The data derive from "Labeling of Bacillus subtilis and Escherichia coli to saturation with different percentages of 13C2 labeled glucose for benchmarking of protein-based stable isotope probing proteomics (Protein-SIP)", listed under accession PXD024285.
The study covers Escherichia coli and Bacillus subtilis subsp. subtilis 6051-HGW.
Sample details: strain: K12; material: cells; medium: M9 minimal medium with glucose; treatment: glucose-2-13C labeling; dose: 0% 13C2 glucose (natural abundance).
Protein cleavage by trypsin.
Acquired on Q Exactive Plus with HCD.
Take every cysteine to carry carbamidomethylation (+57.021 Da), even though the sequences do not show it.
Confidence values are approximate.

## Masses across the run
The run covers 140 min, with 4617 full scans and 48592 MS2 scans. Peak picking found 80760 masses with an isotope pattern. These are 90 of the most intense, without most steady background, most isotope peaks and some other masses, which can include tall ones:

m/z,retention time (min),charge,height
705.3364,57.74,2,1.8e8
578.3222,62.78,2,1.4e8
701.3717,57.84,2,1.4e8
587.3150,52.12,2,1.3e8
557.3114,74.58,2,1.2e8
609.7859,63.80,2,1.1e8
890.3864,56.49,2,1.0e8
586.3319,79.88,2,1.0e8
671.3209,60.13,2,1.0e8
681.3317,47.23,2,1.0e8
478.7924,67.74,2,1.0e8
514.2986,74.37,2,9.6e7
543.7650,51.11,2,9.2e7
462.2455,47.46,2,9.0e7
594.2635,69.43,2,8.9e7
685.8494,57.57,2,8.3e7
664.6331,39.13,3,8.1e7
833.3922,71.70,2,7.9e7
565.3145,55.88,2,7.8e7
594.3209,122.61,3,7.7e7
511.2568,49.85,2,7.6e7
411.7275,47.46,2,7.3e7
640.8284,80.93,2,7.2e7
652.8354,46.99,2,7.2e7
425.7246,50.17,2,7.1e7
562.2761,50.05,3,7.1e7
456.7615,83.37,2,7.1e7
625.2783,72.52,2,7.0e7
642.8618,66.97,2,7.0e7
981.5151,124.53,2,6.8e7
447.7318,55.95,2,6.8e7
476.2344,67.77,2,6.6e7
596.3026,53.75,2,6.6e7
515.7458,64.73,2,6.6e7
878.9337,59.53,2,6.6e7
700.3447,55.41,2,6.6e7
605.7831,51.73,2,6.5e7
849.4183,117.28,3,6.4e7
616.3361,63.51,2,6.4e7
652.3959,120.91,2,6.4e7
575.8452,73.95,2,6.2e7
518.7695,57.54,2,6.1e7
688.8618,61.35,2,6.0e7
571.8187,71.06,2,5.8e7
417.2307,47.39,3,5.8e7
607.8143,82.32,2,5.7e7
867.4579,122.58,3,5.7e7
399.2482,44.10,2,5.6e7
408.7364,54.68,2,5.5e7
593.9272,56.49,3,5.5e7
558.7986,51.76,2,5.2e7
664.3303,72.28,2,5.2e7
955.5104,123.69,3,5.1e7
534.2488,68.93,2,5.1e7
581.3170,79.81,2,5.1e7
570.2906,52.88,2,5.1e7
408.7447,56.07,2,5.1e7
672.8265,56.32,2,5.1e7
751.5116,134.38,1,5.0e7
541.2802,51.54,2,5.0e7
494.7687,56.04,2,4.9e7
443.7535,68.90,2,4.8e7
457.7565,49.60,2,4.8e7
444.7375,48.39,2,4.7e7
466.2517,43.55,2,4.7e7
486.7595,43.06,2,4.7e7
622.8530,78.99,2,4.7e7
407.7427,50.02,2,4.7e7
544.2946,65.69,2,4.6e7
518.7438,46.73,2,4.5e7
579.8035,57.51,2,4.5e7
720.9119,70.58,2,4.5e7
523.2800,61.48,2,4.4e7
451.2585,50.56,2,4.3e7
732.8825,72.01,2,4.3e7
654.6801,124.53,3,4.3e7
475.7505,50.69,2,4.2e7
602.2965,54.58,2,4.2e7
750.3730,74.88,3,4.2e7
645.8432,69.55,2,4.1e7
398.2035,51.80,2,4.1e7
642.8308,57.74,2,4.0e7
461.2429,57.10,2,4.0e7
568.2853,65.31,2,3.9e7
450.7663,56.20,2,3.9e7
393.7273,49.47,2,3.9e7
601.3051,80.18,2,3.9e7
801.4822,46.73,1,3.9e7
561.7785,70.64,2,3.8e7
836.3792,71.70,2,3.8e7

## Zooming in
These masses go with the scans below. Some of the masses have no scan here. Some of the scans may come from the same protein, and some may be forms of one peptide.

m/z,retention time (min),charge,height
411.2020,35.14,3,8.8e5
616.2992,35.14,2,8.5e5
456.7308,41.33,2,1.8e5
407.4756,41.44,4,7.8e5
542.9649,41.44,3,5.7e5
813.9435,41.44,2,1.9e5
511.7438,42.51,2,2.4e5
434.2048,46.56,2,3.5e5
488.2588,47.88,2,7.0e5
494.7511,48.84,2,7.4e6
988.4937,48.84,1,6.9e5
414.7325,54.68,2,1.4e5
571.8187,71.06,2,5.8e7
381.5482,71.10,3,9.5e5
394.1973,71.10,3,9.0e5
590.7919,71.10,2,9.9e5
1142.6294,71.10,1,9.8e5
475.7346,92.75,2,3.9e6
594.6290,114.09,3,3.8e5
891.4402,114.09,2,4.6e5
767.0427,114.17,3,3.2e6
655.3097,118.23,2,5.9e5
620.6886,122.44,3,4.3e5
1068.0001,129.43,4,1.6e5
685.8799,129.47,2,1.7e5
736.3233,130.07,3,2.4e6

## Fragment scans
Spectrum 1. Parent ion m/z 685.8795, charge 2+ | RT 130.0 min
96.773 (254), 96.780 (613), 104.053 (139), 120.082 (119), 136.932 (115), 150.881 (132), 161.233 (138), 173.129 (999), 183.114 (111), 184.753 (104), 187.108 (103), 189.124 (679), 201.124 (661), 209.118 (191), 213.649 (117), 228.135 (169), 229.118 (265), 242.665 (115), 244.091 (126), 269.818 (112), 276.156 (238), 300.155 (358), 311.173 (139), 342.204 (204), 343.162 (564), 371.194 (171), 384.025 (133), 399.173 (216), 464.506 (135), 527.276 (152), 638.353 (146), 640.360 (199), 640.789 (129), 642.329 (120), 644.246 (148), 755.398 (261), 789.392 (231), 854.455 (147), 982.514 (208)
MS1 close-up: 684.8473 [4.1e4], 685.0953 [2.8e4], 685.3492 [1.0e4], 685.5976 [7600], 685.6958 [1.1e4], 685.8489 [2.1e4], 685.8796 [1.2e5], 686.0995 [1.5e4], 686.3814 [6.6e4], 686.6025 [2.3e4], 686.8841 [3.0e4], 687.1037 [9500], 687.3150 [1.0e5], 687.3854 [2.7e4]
Fragment annotation:
| m/z | ion |
|---|---|
| 189.12 | y2 +LG |
| 276.16 | y3 +S |
| 229.12 | b2 +LD |
| 342.20 | b3 +L |
| 640.36 | b7 |
| 755.40 | b8 +D |
| 854.46 | b9 +V |
| 982.51 | b10 +Q |
| 201.12 | a2 |
| 228.14 | internal-AGV |
| 300.16 | internal-DLA |
| 343.16 | internal-DVQ |
| 371.19 | internal-DLAA |
Call: LDLAAGVDVQISLG - firm
Protein: Small ribosomal subunit protein uS10 (rpsJ, P0A7R7)

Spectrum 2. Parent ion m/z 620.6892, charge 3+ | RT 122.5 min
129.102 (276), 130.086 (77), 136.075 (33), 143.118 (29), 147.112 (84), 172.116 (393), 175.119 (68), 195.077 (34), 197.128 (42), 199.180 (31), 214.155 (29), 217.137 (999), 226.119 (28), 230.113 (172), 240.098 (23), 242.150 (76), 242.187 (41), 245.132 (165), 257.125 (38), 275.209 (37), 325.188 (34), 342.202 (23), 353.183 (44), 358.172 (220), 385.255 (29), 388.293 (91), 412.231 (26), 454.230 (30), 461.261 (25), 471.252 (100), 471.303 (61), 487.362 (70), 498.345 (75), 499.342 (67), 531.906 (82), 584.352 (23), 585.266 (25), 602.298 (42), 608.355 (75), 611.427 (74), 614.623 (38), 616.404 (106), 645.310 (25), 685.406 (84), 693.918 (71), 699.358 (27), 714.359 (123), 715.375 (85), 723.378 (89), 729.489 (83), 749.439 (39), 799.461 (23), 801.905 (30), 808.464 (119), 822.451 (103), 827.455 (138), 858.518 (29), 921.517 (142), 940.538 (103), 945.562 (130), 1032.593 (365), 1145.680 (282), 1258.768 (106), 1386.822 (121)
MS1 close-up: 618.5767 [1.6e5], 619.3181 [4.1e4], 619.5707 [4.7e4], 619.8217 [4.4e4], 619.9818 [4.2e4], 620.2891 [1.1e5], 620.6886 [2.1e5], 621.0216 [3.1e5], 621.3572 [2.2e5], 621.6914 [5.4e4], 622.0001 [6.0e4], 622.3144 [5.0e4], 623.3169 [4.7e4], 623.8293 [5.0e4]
Fragment annotation:
| m/z | ion |
|---|---|
| 147.11 | y1 +K |
| 275.21 | y2 +K |
| 388.29 | y3 +L |
| 487.36 | y4 +V |
| 616.40 | y5 +E |
| 729.49 | y6 +L |
| 945.56 | y8 +SE |
| 1032.59 | y9 +S |
| 1145.68 | y10 +I |
| 1258.77 | y11 +I |
| 1386.82 | y12 +Q |
| 693.92 | y12++ |
| 808.46 | y14++ +TQ |
| 245.13 | b2 +MI |
| 602.30 | b5 +TQQ |
| 715.38 | b6 +I |
| 129.10 | y1-H2O |
| 130.09 | y1-NH3 |
| 685.41 | y12-NH3++ |
| 749.44 | y13-NH3++ |
| 799.46 | y14-H2O++ |
| 585.27 | b5-NH3 |
| 217.14 | a2 |
| 214.16 | internal-QI-CO |
| 230.11 | internal-TQ |
| 242.15 | internal-QI |
| 242.19 | internal-LK |
| 257.13 | internal-QQ |
| 342.20 | internal-LEV |
| 358.17 | internal-TQQ |
Call: MITQQIISSELEVLKK - firm
Protein: Protein TraS (traS, P09129)

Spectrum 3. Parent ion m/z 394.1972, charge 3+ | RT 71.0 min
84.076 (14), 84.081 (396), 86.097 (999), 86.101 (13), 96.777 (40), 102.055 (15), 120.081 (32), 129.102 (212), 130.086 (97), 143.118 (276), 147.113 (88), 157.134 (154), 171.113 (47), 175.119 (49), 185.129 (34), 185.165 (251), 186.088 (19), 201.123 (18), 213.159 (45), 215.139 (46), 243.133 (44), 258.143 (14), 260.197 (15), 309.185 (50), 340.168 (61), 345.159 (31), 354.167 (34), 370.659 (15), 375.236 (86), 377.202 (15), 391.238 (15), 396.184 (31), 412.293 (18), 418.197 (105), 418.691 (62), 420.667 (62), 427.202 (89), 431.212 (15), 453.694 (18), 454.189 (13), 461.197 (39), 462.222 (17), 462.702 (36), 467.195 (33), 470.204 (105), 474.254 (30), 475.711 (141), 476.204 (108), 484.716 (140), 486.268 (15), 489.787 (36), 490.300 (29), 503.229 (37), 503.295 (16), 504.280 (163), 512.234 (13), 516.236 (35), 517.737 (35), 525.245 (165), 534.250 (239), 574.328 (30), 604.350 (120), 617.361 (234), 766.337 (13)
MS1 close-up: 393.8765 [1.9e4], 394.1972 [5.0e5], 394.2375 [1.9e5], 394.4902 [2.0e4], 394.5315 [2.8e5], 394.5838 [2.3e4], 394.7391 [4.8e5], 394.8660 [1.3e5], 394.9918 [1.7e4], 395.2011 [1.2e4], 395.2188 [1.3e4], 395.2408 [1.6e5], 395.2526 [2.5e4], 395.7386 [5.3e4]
Fragment annotation:
| m/z | ion |
|---|---|
| 147.11 | y1 +K |
| 377.20 | y3 +TE |
| 474.25 | y4 +P |
| 370.66 | y6++ +VE(+37.95) |
| 427.20 | y7++ +I |
| 484.72 | y8++ +D |
| 534.25 | y9++ +V |
| 213.16 | b2 +LV |
| 129.10 | y1-H2O |
| 130.09 | y1-NH3 |
| 258.14 | y2-H2O |
| 418.20 | y7-H2O++ |
| 418.69 | y7-NH3++ |
| 475.71 | y8-H2O++ |
| 476.20 | y8-NH3++ |
| 525.25 | y9-H2O++ |
| 185.17 | a2 |
| 84.08 | K-NH3 immonium |
| 86.10 | L/I immonium |
| 102.06 | E immonium |
Call: LVDIVEPTEK plus a calcium ion in place of two protons (+37.947 Da), site not determined - good
Protein: Small ribosomal subunit protein uS10 (rpsJ, P0A7R7)

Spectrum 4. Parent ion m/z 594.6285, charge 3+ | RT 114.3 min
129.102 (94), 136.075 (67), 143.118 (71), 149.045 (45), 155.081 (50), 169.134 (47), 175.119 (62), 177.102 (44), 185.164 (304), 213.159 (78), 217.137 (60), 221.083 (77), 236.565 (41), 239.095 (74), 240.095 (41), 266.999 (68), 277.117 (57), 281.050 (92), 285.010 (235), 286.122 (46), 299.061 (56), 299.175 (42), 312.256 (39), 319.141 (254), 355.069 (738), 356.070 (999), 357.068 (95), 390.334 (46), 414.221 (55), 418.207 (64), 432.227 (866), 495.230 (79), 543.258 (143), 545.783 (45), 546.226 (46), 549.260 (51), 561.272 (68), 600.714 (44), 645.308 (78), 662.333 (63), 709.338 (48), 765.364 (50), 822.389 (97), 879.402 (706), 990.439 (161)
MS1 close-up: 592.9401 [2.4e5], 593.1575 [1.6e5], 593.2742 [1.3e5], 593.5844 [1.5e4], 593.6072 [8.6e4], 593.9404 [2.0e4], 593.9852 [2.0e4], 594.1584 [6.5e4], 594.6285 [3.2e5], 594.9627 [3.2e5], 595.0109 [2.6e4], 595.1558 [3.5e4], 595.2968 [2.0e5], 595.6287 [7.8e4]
Fragment annotation:
| m/z | ion |
|---|---|
| 432.23 | y4 |
| 561.27 | y5 +E |
| 765.36 | y7 +GF |
| 822.39 | y8 +G |
| 879.40 | y9 +G |
| 213.16 | b2 +VI |
| 662.33 | b6 |
| 129.10 | y1-H2O |
| 543.26 | y5-H2O |
| 990.44 | y10-NH3 |
| 495.23 | y10-H2O++ |
| 645.31 | b6-NH3 |
| 185.16 | a2 |
| 155.08 | internal-PG |
| 277.12 | internal-FE |
| 286.12 | internal-PGM |
| 319.14 | internal-NGF |
Call: VINGFMIQGGGFEPGMK - good
Protein: Peptidyl-prolyl cis-trans isomerase B (ppiB, P23869)

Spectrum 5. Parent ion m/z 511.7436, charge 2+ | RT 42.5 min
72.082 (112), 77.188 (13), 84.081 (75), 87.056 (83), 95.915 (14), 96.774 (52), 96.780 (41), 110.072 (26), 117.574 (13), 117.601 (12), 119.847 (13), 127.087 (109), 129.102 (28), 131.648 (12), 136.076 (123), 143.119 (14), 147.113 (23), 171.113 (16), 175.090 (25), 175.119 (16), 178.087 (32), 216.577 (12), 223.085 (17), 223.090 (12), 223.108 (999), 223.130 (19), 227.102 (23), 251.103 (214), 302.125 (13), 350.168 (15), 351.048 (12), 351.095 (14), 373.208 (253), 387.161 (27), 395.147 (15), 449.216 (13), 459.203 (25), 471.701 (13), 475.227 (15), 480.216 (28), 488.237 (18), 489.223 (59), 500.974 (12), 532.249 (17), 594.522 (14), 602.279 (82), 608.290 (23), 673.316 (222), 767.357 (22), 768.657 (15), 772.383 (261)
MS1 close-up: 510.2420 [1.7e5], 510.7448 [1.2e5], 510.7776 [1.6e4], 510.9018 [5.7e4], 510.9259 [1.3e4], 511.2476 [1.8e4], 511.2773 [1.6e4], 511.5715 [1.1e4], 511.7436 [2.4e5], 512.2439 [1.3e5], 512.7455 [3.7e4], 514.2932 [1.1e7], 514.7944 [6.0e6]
Fragment annotation:
| m/z | ion |
|---|---|
| 147.11 | y1 +K |
| 373.21 | y3 +PE |
| 488.24 | y4 +D |
| 602.28 | y5 +N |
| 673.32 | y6 +A |
| 772.38 | y7 +V |
| 251.10 | b2 +SY |
| 350.17 | b3 +V |
| 129.10 | y1-H2O |
| 223.11 | a2 |
| 143.12 | internal-VA-CO |
| 171.11 | internal-VA |
| 227.10 | internal-PE |
| 72.08 | V immonium |
| 84.08 | K-NH3 immonium |
| 87.06 | N immonium |
| 136.08 | Y immonium |
Call: SYVANDPEK - firm
Protein: Sec-independent protein translocase protein TatB (tatB, P69426)

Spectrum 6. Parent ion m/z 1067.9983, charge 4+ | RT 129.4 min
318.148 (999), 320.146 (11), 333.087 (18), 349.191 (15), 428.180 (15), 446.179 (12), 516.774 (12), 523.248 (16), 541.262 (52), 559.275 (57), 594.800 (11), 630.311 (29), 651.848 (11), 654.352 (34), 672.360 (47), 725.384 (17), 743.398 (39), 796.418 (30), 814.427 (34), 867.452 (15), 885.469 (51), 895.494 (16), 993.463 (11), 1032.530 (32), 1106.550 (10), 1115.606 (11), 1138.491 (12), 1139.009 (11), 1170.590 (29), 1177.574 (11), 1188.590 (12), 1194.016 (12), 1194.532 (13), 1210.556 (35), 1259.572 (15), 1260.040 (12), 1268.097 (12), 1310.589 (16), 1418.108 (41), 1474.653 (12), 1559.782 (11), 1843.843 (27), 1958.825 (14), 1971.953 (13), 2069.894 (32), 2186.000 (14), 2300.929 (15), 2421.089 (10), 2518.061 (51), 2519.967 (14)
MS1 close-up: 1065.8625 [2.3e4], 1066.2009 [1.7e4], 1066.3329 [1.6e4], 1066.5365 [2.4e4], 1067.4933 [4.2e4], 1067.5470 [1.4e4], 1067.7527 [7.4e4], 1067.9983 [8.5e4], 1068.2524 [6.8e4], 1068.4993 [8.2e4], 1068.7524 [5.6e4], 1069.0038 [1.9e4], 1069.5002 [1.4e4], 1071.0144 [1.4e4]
Fragment annotation: no ion series assigned
Call: no confident match

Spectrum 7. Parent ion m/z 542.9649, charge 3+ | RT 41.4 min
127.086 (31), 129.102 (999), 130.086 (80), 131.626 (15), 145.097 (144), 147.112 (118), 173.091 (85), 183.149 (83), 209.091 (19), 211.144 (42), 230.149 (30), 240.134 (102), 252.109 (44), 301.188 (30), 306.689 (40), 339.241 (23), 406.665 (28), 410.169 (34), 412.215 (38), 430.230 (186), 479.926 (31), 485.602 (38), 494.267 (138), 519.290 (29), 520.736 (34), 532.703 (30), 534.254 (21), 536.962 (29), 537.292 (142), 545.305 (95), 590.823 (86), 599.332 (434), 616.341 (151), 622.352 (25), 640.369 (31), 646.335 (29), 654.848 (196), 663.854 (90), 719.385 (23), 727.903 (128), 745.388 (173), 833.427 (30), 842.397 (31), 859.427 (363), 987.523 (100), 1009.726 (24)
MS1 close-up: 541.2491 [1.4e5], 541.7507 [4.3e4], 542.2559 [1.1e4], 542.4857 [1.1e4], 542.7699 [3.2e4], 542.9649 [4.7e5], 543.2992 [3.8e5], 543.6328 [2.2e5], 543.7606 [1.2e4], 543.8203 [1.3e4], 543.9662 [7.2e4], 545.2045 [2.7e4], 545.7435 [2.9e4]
Fragment annotation:
| m/z | ion |
|---|---|
| 147.11 | y1 +K |
| 545.31 | y5 |
| 616.34 | y6 +A |
| 745.39 | y7 +E |
| 859.43 | y8 +N |
| 987.52 | y9 +K |
| 494.27 | y9++ |
| 599.33 | y11++ +PI |
| 663.85 | y12++ +E |
| 727.90 | y13++ +K |
| 485.60 | y13+++ |
| 519.29 | y14+++ +T |
| 173.09 | b2 +AT |
| 301.19 | b3 +K |
| 430.23 | b4 +E |
| 640.37 | b6 +PI |
| 129.10 | y1-H2O |
| 130.09 | y1-NH3 |
| 842.40 | y8-NH3 |
| 590.82 | y11-NH3++ |
| 654.85 | y12-H2O++ |
| 719.39 | y13-NH3++ |
| 412.22 | b4-H2O |
| 622.35 | b6-H2O |
| 145.10 | a2 |
| 536.96 | parent-H2O+++ |
| 537.29 | parent-NH3+++ |
| 183.15 | internal-PI-CO |
| 211.14 | internal-PI |
| 230.15 | internal-TK |
| 339.24 | internal-PIK |
Call: ATKEPIKNEANNGLK - firm
Protein: Peptidyl-prolyl cis-trans isomerase B (ppiB, P23869)

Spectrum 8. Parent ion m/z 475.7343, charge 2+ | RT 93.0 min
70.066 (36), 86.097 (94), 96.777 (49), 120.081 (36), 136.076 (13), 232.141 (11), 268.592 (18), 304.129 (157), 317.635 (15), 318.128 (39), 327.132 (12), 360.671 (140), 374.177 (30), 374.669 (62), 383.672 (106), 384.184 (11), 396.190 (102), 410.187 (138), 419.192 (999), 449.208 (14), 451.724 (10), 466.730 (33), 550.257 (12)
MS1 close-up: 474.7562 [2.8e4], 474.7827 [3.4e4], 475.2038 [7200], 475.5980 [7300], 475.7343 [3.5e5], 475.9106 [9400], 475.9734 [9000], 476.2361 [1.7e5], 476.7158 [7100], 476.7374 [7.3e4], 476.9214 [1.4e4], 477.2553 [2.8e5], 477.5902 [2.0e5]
Fragment annotation: no ion series assigned
Call: unknown

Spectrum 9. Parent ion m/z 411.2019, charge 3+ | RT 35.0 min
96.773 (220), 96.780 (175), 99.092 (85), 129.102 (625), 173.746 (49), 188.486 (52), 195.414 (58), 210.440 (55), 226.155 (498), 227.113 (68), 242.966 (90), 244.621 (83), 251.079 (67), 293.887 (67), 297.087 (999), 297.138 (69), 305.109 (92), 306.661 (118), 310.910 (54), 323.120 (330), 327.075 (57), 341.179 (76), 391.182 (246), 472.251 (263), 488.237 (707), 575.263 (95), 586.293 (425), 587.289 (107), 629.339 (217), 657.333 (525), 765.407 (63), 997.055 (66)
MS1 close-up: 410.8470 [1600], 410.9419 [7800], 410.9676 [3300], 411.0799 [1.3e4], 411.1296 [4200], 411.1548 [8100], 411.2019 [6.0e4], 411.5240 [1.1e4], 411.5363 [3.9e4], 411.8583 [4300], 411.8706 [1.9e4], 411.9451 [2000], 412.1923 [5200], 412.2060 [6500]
Fragment annotation:
| m/z | ion |
|---|---|
| 391.18 | y3 +KDE |
| 488.24 | y4 +P |
| 244.62 | y4++ |
| 575.26 | y5 +S |
| 472.25 | b4 |
| 586.29 | b5 +N |
| 657.33 | b6 +A |
| 227.11 | b2-NH3 |
| 629.34 | a6 |
| 341.18 | internal-PKD |
Call: SRVENASPKDE - firm
Protein: Integration host factor subunit alpha (ihfA, P0A6X9)

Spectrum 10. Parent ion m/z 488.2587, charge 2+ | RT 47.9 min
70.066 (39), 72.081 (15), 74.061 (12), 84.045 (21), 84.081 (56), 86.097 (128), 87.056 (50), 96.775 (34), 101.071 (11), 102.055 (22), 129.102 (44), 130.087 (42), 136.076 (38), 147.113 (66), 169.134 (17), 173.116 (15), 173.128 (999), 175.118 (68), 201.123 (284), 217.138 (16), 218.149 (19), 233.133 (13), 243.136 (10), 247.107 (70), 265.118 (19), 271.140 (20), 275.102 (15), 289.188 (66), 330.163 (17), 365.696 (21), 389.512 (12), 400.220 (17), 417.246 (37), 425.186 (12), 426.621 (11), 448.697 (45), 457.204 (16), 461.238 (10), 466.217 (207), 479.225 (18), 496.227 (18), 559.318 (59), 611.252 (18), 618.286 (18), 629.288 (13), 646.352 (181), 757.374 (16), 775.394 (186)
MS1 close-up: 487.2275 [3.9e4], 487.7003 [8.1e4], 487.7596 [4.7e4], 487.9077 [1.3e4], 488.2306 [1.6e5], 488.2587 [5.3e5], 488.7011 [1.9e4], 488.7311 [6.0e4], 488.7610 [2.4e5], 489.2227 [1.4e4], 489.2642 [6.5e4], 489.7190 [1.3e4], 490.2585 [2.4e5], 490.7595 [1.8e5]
Fragment annotation:
| m/z | ion |
|---|---|
| 147.11 | y1 +K |
| 218.15 | y2 +A |
| 289.19 | y3 +A |
| 417.25 | y4 +Q |
| 559.32 | y6 +AA |
| 646.35 | y7 +S |
| 775.39 | y8 +E |
| 201.12 | b2 +SL |
| 330.16 | b3 +E |
| 129.10 | y1-H2O |
| 130.09 | y1-NH3 |
| 400.22 | y4-NH3 |
| 173.13 | a2 |
| 243.14 | internal-LE |
| 271.14 | internal-AAQ |
| 84.05 | E-H2O immonium |
| 84.08 | K-NH3 immonium |
| 86.10 | L/I immonium |
| 101.07 | Q immonium |
| 102.06 | E immonium |
Call: SLESAAQAAK - firm
Protein: S-adenosylmethionine:tRNA ribosyltransferase-isomerase (queA, P0A7G0)

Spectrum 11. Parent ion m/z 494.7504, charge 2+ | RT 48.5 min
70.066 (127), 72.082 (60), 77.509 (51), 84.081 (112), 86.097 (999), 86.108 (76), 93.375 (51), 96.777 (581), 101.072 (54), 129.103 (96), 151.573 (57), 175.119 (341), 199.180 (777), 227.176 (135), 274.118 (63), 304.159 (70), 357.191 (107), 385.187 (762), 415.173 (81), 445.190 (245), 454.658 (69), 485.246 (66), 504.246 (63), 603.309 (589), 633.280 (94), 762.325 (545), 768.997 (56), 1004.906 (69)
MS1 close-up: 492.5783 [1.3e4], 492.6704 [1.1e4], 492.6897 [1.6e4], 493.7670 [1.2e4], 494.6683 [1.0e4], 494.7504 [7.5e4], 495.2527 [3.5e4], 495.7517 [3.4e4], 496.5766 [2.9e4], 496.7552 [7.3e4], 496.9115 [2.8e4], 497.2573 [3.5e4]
Fragment annotation:
| m/z | ion |
|---|---|
| 175.12 | y1 +R |
| 304.16 | y2 +E |
| 504.25 | y4 +AE |
| 633.28 | y5 +E |
| 762.33 | y6 +E |
| 227.18 | b2 +LI |
| 199.18 | a2 |
| 86.10 | L/I immonium |
Call: LIEEAEER - firm
Protein: Zinc/cadmium/lead-transporting P-type ATPase (zntA, P37617)

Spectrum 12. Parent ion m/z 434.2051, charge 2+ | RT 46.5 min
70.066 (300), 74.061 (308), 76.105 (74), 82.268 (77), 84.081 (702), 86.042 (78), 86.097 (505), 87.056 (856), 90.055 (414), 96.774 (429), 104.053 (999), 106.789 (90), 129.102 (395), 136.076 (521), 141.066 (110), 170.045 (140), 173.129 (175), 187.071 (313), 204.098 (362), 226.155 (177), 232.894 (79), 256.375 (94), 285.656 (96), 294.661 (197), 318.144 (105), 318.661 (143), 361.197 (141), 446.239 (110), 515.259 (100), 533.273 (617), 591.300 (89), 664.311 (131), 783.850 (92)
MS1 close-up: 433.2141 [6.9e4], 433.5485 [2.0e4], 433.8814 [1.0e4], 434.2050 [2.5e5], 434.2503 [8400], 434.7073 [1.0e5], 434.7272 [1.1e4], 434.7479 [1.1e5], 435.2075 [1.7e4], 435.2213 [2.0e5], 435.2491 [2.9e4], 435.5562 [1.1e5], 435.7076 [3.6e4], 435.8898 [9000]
Fragment annotation:
| m/z | ion |
|---|---|
| 90.06 | y1 +A |
| 204.10 | y2 +N |
| 226.16 | b2 +KP |
| 446.24 | b4 +GY |
| 533.27 | b5 +S |
| 664.31 | b6 +M |
| 187.07 | y2-NH3 |
| 515.26 | b5-H2O |
| 318.14 | internal-PGY |
| 70.07 | P immonium |
| 84.08 | K-NH3 immonium |
| 87.06 | N immonium |
| 104.05 | M immonium |
| 136.08 | Y immonium |
Call: KPGYSMNA - firm
Protein: Tautomerase PptA (pptA, P31992)

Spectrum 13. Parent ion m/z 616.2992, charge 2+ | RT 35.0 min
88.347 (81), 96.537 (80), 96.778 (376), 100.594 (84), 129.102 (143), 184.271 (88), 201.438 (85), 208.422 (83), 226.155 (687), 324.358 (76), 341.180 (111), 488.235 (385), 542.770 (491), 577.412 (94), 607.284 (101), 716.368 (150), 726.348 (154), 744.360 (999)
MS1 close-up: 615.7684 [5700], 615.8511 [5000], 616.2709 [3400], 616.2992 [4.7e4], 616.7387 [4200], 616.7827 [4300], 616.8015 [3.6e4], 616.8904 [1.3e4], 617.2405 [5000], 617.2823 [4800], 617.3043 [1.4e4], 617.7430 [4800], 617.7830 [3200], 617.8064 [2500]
Fragment annotation:
| m/z | ion |
|---|---|
| 488.24 | y4 |
| 744.36 | b7 |
| 542.77 | b10++ +PKD |
| 726.35 | b7-H2O |
| 716.37 | a7 |
| 607.28 | parent-H2O++ |
| 226.16 | internal-PK |
| 341.18 | internal-PKD |
Call: SRVENASPKDE - tentative
Protein: Integration host factor subunit alpha (ihfA, P0A6X9), if the peptide is right

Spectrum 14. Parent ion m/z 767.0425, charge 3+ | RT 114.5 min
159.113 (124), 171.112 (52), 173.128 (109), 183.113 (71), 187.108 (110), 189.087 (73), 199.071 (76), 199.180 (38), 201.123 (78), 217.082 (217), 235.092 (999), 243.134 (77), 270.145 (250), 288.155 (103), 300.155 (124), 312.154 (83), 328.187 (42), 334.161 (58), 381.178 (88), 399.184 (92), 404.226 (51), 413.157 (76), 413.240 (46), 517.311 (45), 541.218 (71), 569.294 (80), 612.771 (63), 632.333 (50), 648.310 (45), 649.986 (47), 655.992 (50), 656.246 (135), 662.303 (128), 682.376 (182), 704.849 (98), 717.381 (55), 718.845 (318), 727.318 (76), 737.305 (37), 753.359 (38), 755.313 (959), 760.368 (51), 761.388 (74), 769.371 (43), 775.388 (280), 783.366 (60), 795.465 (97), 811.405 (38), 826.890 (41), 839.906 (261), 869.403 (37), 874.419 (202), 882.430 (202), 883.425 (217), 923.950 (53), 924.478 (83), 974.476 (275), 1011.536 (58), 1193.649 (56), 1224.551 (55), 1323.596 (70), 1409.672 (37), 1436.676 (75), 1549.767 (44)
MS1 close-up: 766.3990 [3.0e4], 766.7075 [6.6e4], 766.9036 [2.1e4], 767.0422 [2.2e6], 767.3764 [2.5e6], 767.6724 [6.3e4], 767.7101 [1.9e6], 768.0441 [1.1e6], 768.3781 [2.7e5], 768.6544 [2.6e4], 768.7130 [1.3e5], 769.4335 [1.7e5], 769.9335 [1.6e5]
Fragment annotation:
| m/z | ion |
|---|---|
| 235.09 | y2 +SE |
| 334.16 | y3 +V |
| 413.16 | b4 |
| 541.22 | b5 +Q |
| 656.25 | b6 +D |
| 755.31 | b7 +V |
| 612.77 | b11++ |
| 1323.60 | b12 +V |
| 662.30 | b12++ |
| 1436.68 | b13 +I |
| 718.85 | b13++ |
| 1549.77 | b14 +I |
| 775.39 | b14++ |
| 839.91 | b15++ +E |
| 883.43 | b16++ +S |
| 217.08 | y2-H2O |
| 737.31 | b7-H2O |
| 874.42 | b16-H2O++ |
| 923.95 | b17-H2O++ |
| 974.48 | b18-H2O++ |
| 727.32 | a7 |
| 159.11 | internal-SV-CO |
| 173.13 | internal-VT-CO |
| 183.11 | internal-VT-H2O |
| 187.11 | internal-SV |
| 201.12 | internal-VT |
| 243.13 | internal-IE |
| 270.15 | internal-SVT-H2O |
| 288.16 | internal-SVT |
| 312.15 | internal-DVP |
| 328.19 | internal-DVI |
| 569.29 | internal-PKEDV |
| 682.38 | internal-PKEDVI |
Call: SGMHQDVPKEDVIIESVTVSE - firm
Protein: Peptidyl-prolyl cis-trans isomerase B (ppiB, P23869)

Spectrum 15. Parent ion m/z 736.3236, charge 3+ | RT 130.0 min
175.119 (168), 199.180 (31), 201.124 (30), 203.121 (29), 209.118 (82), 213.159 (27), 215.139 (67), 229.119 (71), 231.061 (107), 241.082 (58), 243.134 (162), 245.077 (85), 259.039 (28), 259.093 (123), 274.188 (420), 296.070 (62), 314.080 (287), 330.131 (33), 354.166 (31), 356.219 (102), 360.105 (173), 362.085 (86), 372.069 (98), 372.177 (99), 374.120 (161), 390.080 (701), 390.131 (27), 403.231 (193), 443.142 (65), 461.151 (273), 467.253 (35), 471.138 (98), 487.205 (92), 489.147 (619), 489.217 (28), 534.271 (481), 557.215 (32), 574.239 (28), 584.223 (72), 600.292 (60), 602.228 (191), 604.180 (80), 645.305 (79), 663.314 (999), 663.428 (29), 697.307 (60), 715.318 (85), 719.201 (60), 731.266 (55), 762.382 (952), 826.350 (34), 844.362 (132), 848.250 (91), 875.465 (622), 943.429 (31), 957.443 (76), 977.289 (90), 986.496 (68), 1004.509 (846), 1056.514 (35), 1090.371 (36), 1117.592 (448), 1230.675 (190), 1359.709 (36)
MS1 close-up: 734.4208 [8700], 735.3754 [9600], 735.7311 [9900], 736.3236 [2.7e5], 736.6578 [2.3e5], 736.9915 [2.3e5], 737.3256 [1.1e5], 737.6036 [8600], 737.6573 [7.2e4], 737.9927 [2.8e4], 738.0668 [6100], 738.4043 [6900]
Fragment annotation: no ion series assigned
Call: unknown

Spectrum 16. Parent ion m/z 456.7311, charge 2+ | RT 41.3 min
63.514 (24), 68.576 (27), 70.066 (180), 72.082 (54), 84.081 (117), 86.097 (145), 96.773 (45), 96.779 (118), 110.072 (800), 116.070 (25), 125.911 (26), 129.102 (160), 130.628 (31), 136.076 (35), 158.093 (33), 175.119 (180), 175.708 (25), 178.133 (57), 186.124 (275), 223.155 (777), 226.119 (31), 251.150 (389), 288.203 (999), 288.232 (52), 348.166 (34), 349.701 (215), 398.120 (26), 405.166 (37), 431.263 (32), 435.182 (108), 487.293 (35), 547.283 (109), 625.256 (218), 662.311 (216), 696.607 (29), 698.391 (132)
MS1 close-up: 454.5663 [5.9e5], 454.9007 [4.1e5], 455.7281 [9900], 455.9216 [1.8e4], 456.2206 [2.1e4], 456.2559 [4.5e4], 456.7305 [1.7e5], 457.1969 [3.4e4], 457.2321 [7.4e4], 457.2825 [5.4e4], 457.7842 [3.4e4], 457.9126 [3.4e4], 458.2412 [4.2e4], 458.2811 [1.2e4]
Fragment annotation:
| m/z | ion |
|---|---|
| 175.12 | y1 +R |
| 288.20 | y2 +I |
| 547.28 | y5 +SGD |
| 662.31 | y6 +D |
| 251.15 | b2 +HI |
| 625.26 | b6 |
| 158.09 | y1-NH3 |
| 348.17 | b3-H2O |
| 223.16 | a2 |
| 86.10 | L/I immonium |
| 110.07 | H immonium |
Call: HIDSGDIR - firm
Protein: Protein TraS (traS, P09129)

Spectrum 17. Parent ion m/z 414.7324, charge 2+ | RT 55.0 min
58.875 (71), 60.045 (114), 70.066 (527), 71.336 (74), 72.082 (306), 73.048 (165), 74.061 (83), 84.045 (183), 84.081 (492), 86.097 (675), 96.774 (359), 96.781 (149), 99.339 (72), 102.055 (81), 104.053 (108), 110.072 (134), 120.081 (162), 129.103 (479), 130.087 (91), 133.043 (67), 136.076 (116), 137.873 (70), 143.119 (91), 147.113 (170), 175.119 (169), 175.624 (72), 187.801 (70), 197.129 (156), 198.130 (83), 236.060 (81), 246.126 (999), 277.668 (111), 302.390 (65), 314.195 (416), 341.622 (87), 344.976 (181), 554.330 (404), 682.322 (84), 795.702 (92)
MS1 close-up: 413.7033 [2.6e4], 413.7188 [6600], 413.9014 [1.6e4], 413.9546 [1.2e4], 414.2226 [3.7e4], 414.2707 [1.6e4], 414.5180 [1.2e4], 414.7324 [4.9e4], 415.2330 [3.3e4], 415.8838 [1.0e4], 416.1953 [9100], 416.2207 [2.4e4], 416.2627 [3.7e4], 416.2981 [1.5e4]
Fragment annotation: no ion series assigned
Call: no confident match

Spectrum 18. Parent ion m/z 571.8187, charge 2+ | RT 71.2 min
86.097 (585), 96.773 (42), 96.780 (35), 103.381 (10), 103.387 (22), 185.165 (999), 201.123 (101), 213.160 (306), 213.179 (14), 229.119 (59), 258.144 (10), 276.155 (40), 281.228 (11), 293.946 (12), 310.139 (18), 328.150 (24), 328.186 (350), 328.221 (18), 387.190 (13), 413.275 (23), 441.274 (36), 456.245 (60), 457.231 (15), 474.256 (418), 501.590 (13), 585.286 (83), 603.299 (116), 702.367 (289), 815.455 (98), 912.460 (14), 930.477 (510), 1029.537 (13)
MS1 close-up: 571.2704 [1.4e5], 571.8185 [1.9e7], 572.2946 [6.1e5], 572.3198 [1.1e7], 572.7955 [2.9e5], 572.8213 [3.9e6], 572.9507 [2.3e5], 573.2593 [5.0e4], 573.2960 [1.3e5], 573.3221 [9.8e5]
Fragment annotation:
| m/z | ion |
|---|---|
| 276.16 | y2 +EK |
| 474.26 | y4 +PT |
| 603.30 | y5 +E |
| 702.37 | y6 +V |
| 815.46 | y7 +I |
| 930.48 | y8 +D |
| 1029.54 | y9 +V |
| 213.16 | b2 +LV |
| 328.19 | b3 +D |
| 441.27 | b4 +I |
| 258.14 | y2-H2O |
| 456.25 | y4-H2O |
| 457.23 | y4-NH3 |
| 585.29 | y5-H2O |
| 912.46 | y8-H2O |
| 185.17 | a2 |
| 413.28 | a4 |
| 201.12 | internal-DI-CO |
| 229.12 | internal-DI |
| 310.14 | internal-EPT-H2O |
| 328.15 | internal-EPT |
| 86.10 | L/I immonium |
Call: LVDIVEPTEK - firm
Protein: Small ribosomal subunit protein uS10 (rpsJ, P0A7R7)

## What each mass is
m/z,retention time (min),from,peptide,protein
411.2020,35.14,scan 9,SRVENASPKDE,ihfA
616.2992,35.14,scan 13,SRVENASPKDE (uncertain),"ihfA, if the peptide is right"
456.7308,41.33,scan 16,HIDSGDIR,traS
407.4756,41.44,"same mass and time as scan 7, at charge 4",ATKEPIKNEANNGLK,ppiB
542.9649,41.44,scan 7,ATKEPIKNEANNGLK,ppiB
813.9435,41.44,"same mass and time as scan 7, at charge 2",ATKEPIKNEANNGLK,ppiB
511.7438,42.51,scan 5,SYVANDPEK,tatB
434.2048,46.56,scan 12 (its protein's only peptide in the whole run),KPGYSMNA,pptA (rests on one peptide)
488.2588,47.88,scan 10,SLESAAQAAK,queA
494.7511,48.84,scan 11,LIEEAEER,zntA
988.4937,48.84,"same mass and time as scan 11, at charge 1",LIEEAEER,zntA
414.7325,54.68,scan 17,unknown,-
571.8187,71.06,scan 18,LVDIVEPTEK,rpsJ
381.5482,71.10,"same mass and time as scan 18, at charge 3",LVDIVEPTEK,rpsJ
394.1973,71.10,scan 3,LVDIVEPTEK with a calcium ion in place of two protons (+37.947 Da) (unlocalised),rpsJ
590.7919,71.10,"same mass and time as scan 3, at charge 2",LVDIVEPTEK with a calcium ion in place of two protons (+37.947 Da); the site is not settled,rpsJ
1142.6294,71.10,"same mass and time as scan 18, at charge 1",LVDIVEPTEK,rpsJ
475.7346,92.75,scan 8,unknown,-
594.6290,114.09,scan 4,VINGFMIQGGGFEPGMK,ppiB
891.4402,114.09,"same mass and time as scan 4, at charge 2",VINGFMIQGGGFEPGMK,ppiB
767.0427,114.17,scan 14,SGMHQDVPKEDVIIESVTVSE,ppiB
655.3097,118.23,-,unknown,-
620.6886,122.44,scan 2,MITQQIISSELEVLKK,traS
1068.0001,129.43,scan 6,unknown,-
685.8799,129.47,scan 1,LDLAAGVDVQISLG,rpsJ
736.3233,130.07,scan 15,unknown,-

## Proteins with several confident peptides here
- Scans 1, 3 and 18: 2 peptides of Small ribosomal subunit protein uS10 (rpsJ, P0A7R7). These scans cover residues 73-82 and 90-103 of its 103 residues.
- Scans 2 and 16: 2 peptides of Protein TraS (traS, P09129). These scans cover residues 1-24 of its 173 residues.
- Scans 4, 7 and 14: 3 peptides of Peptidyl-prolyl cis-trans isomerase B (ppiB, P23869). These scans cover residues 44-60, 63-77 and 144-164 of its 164 residues.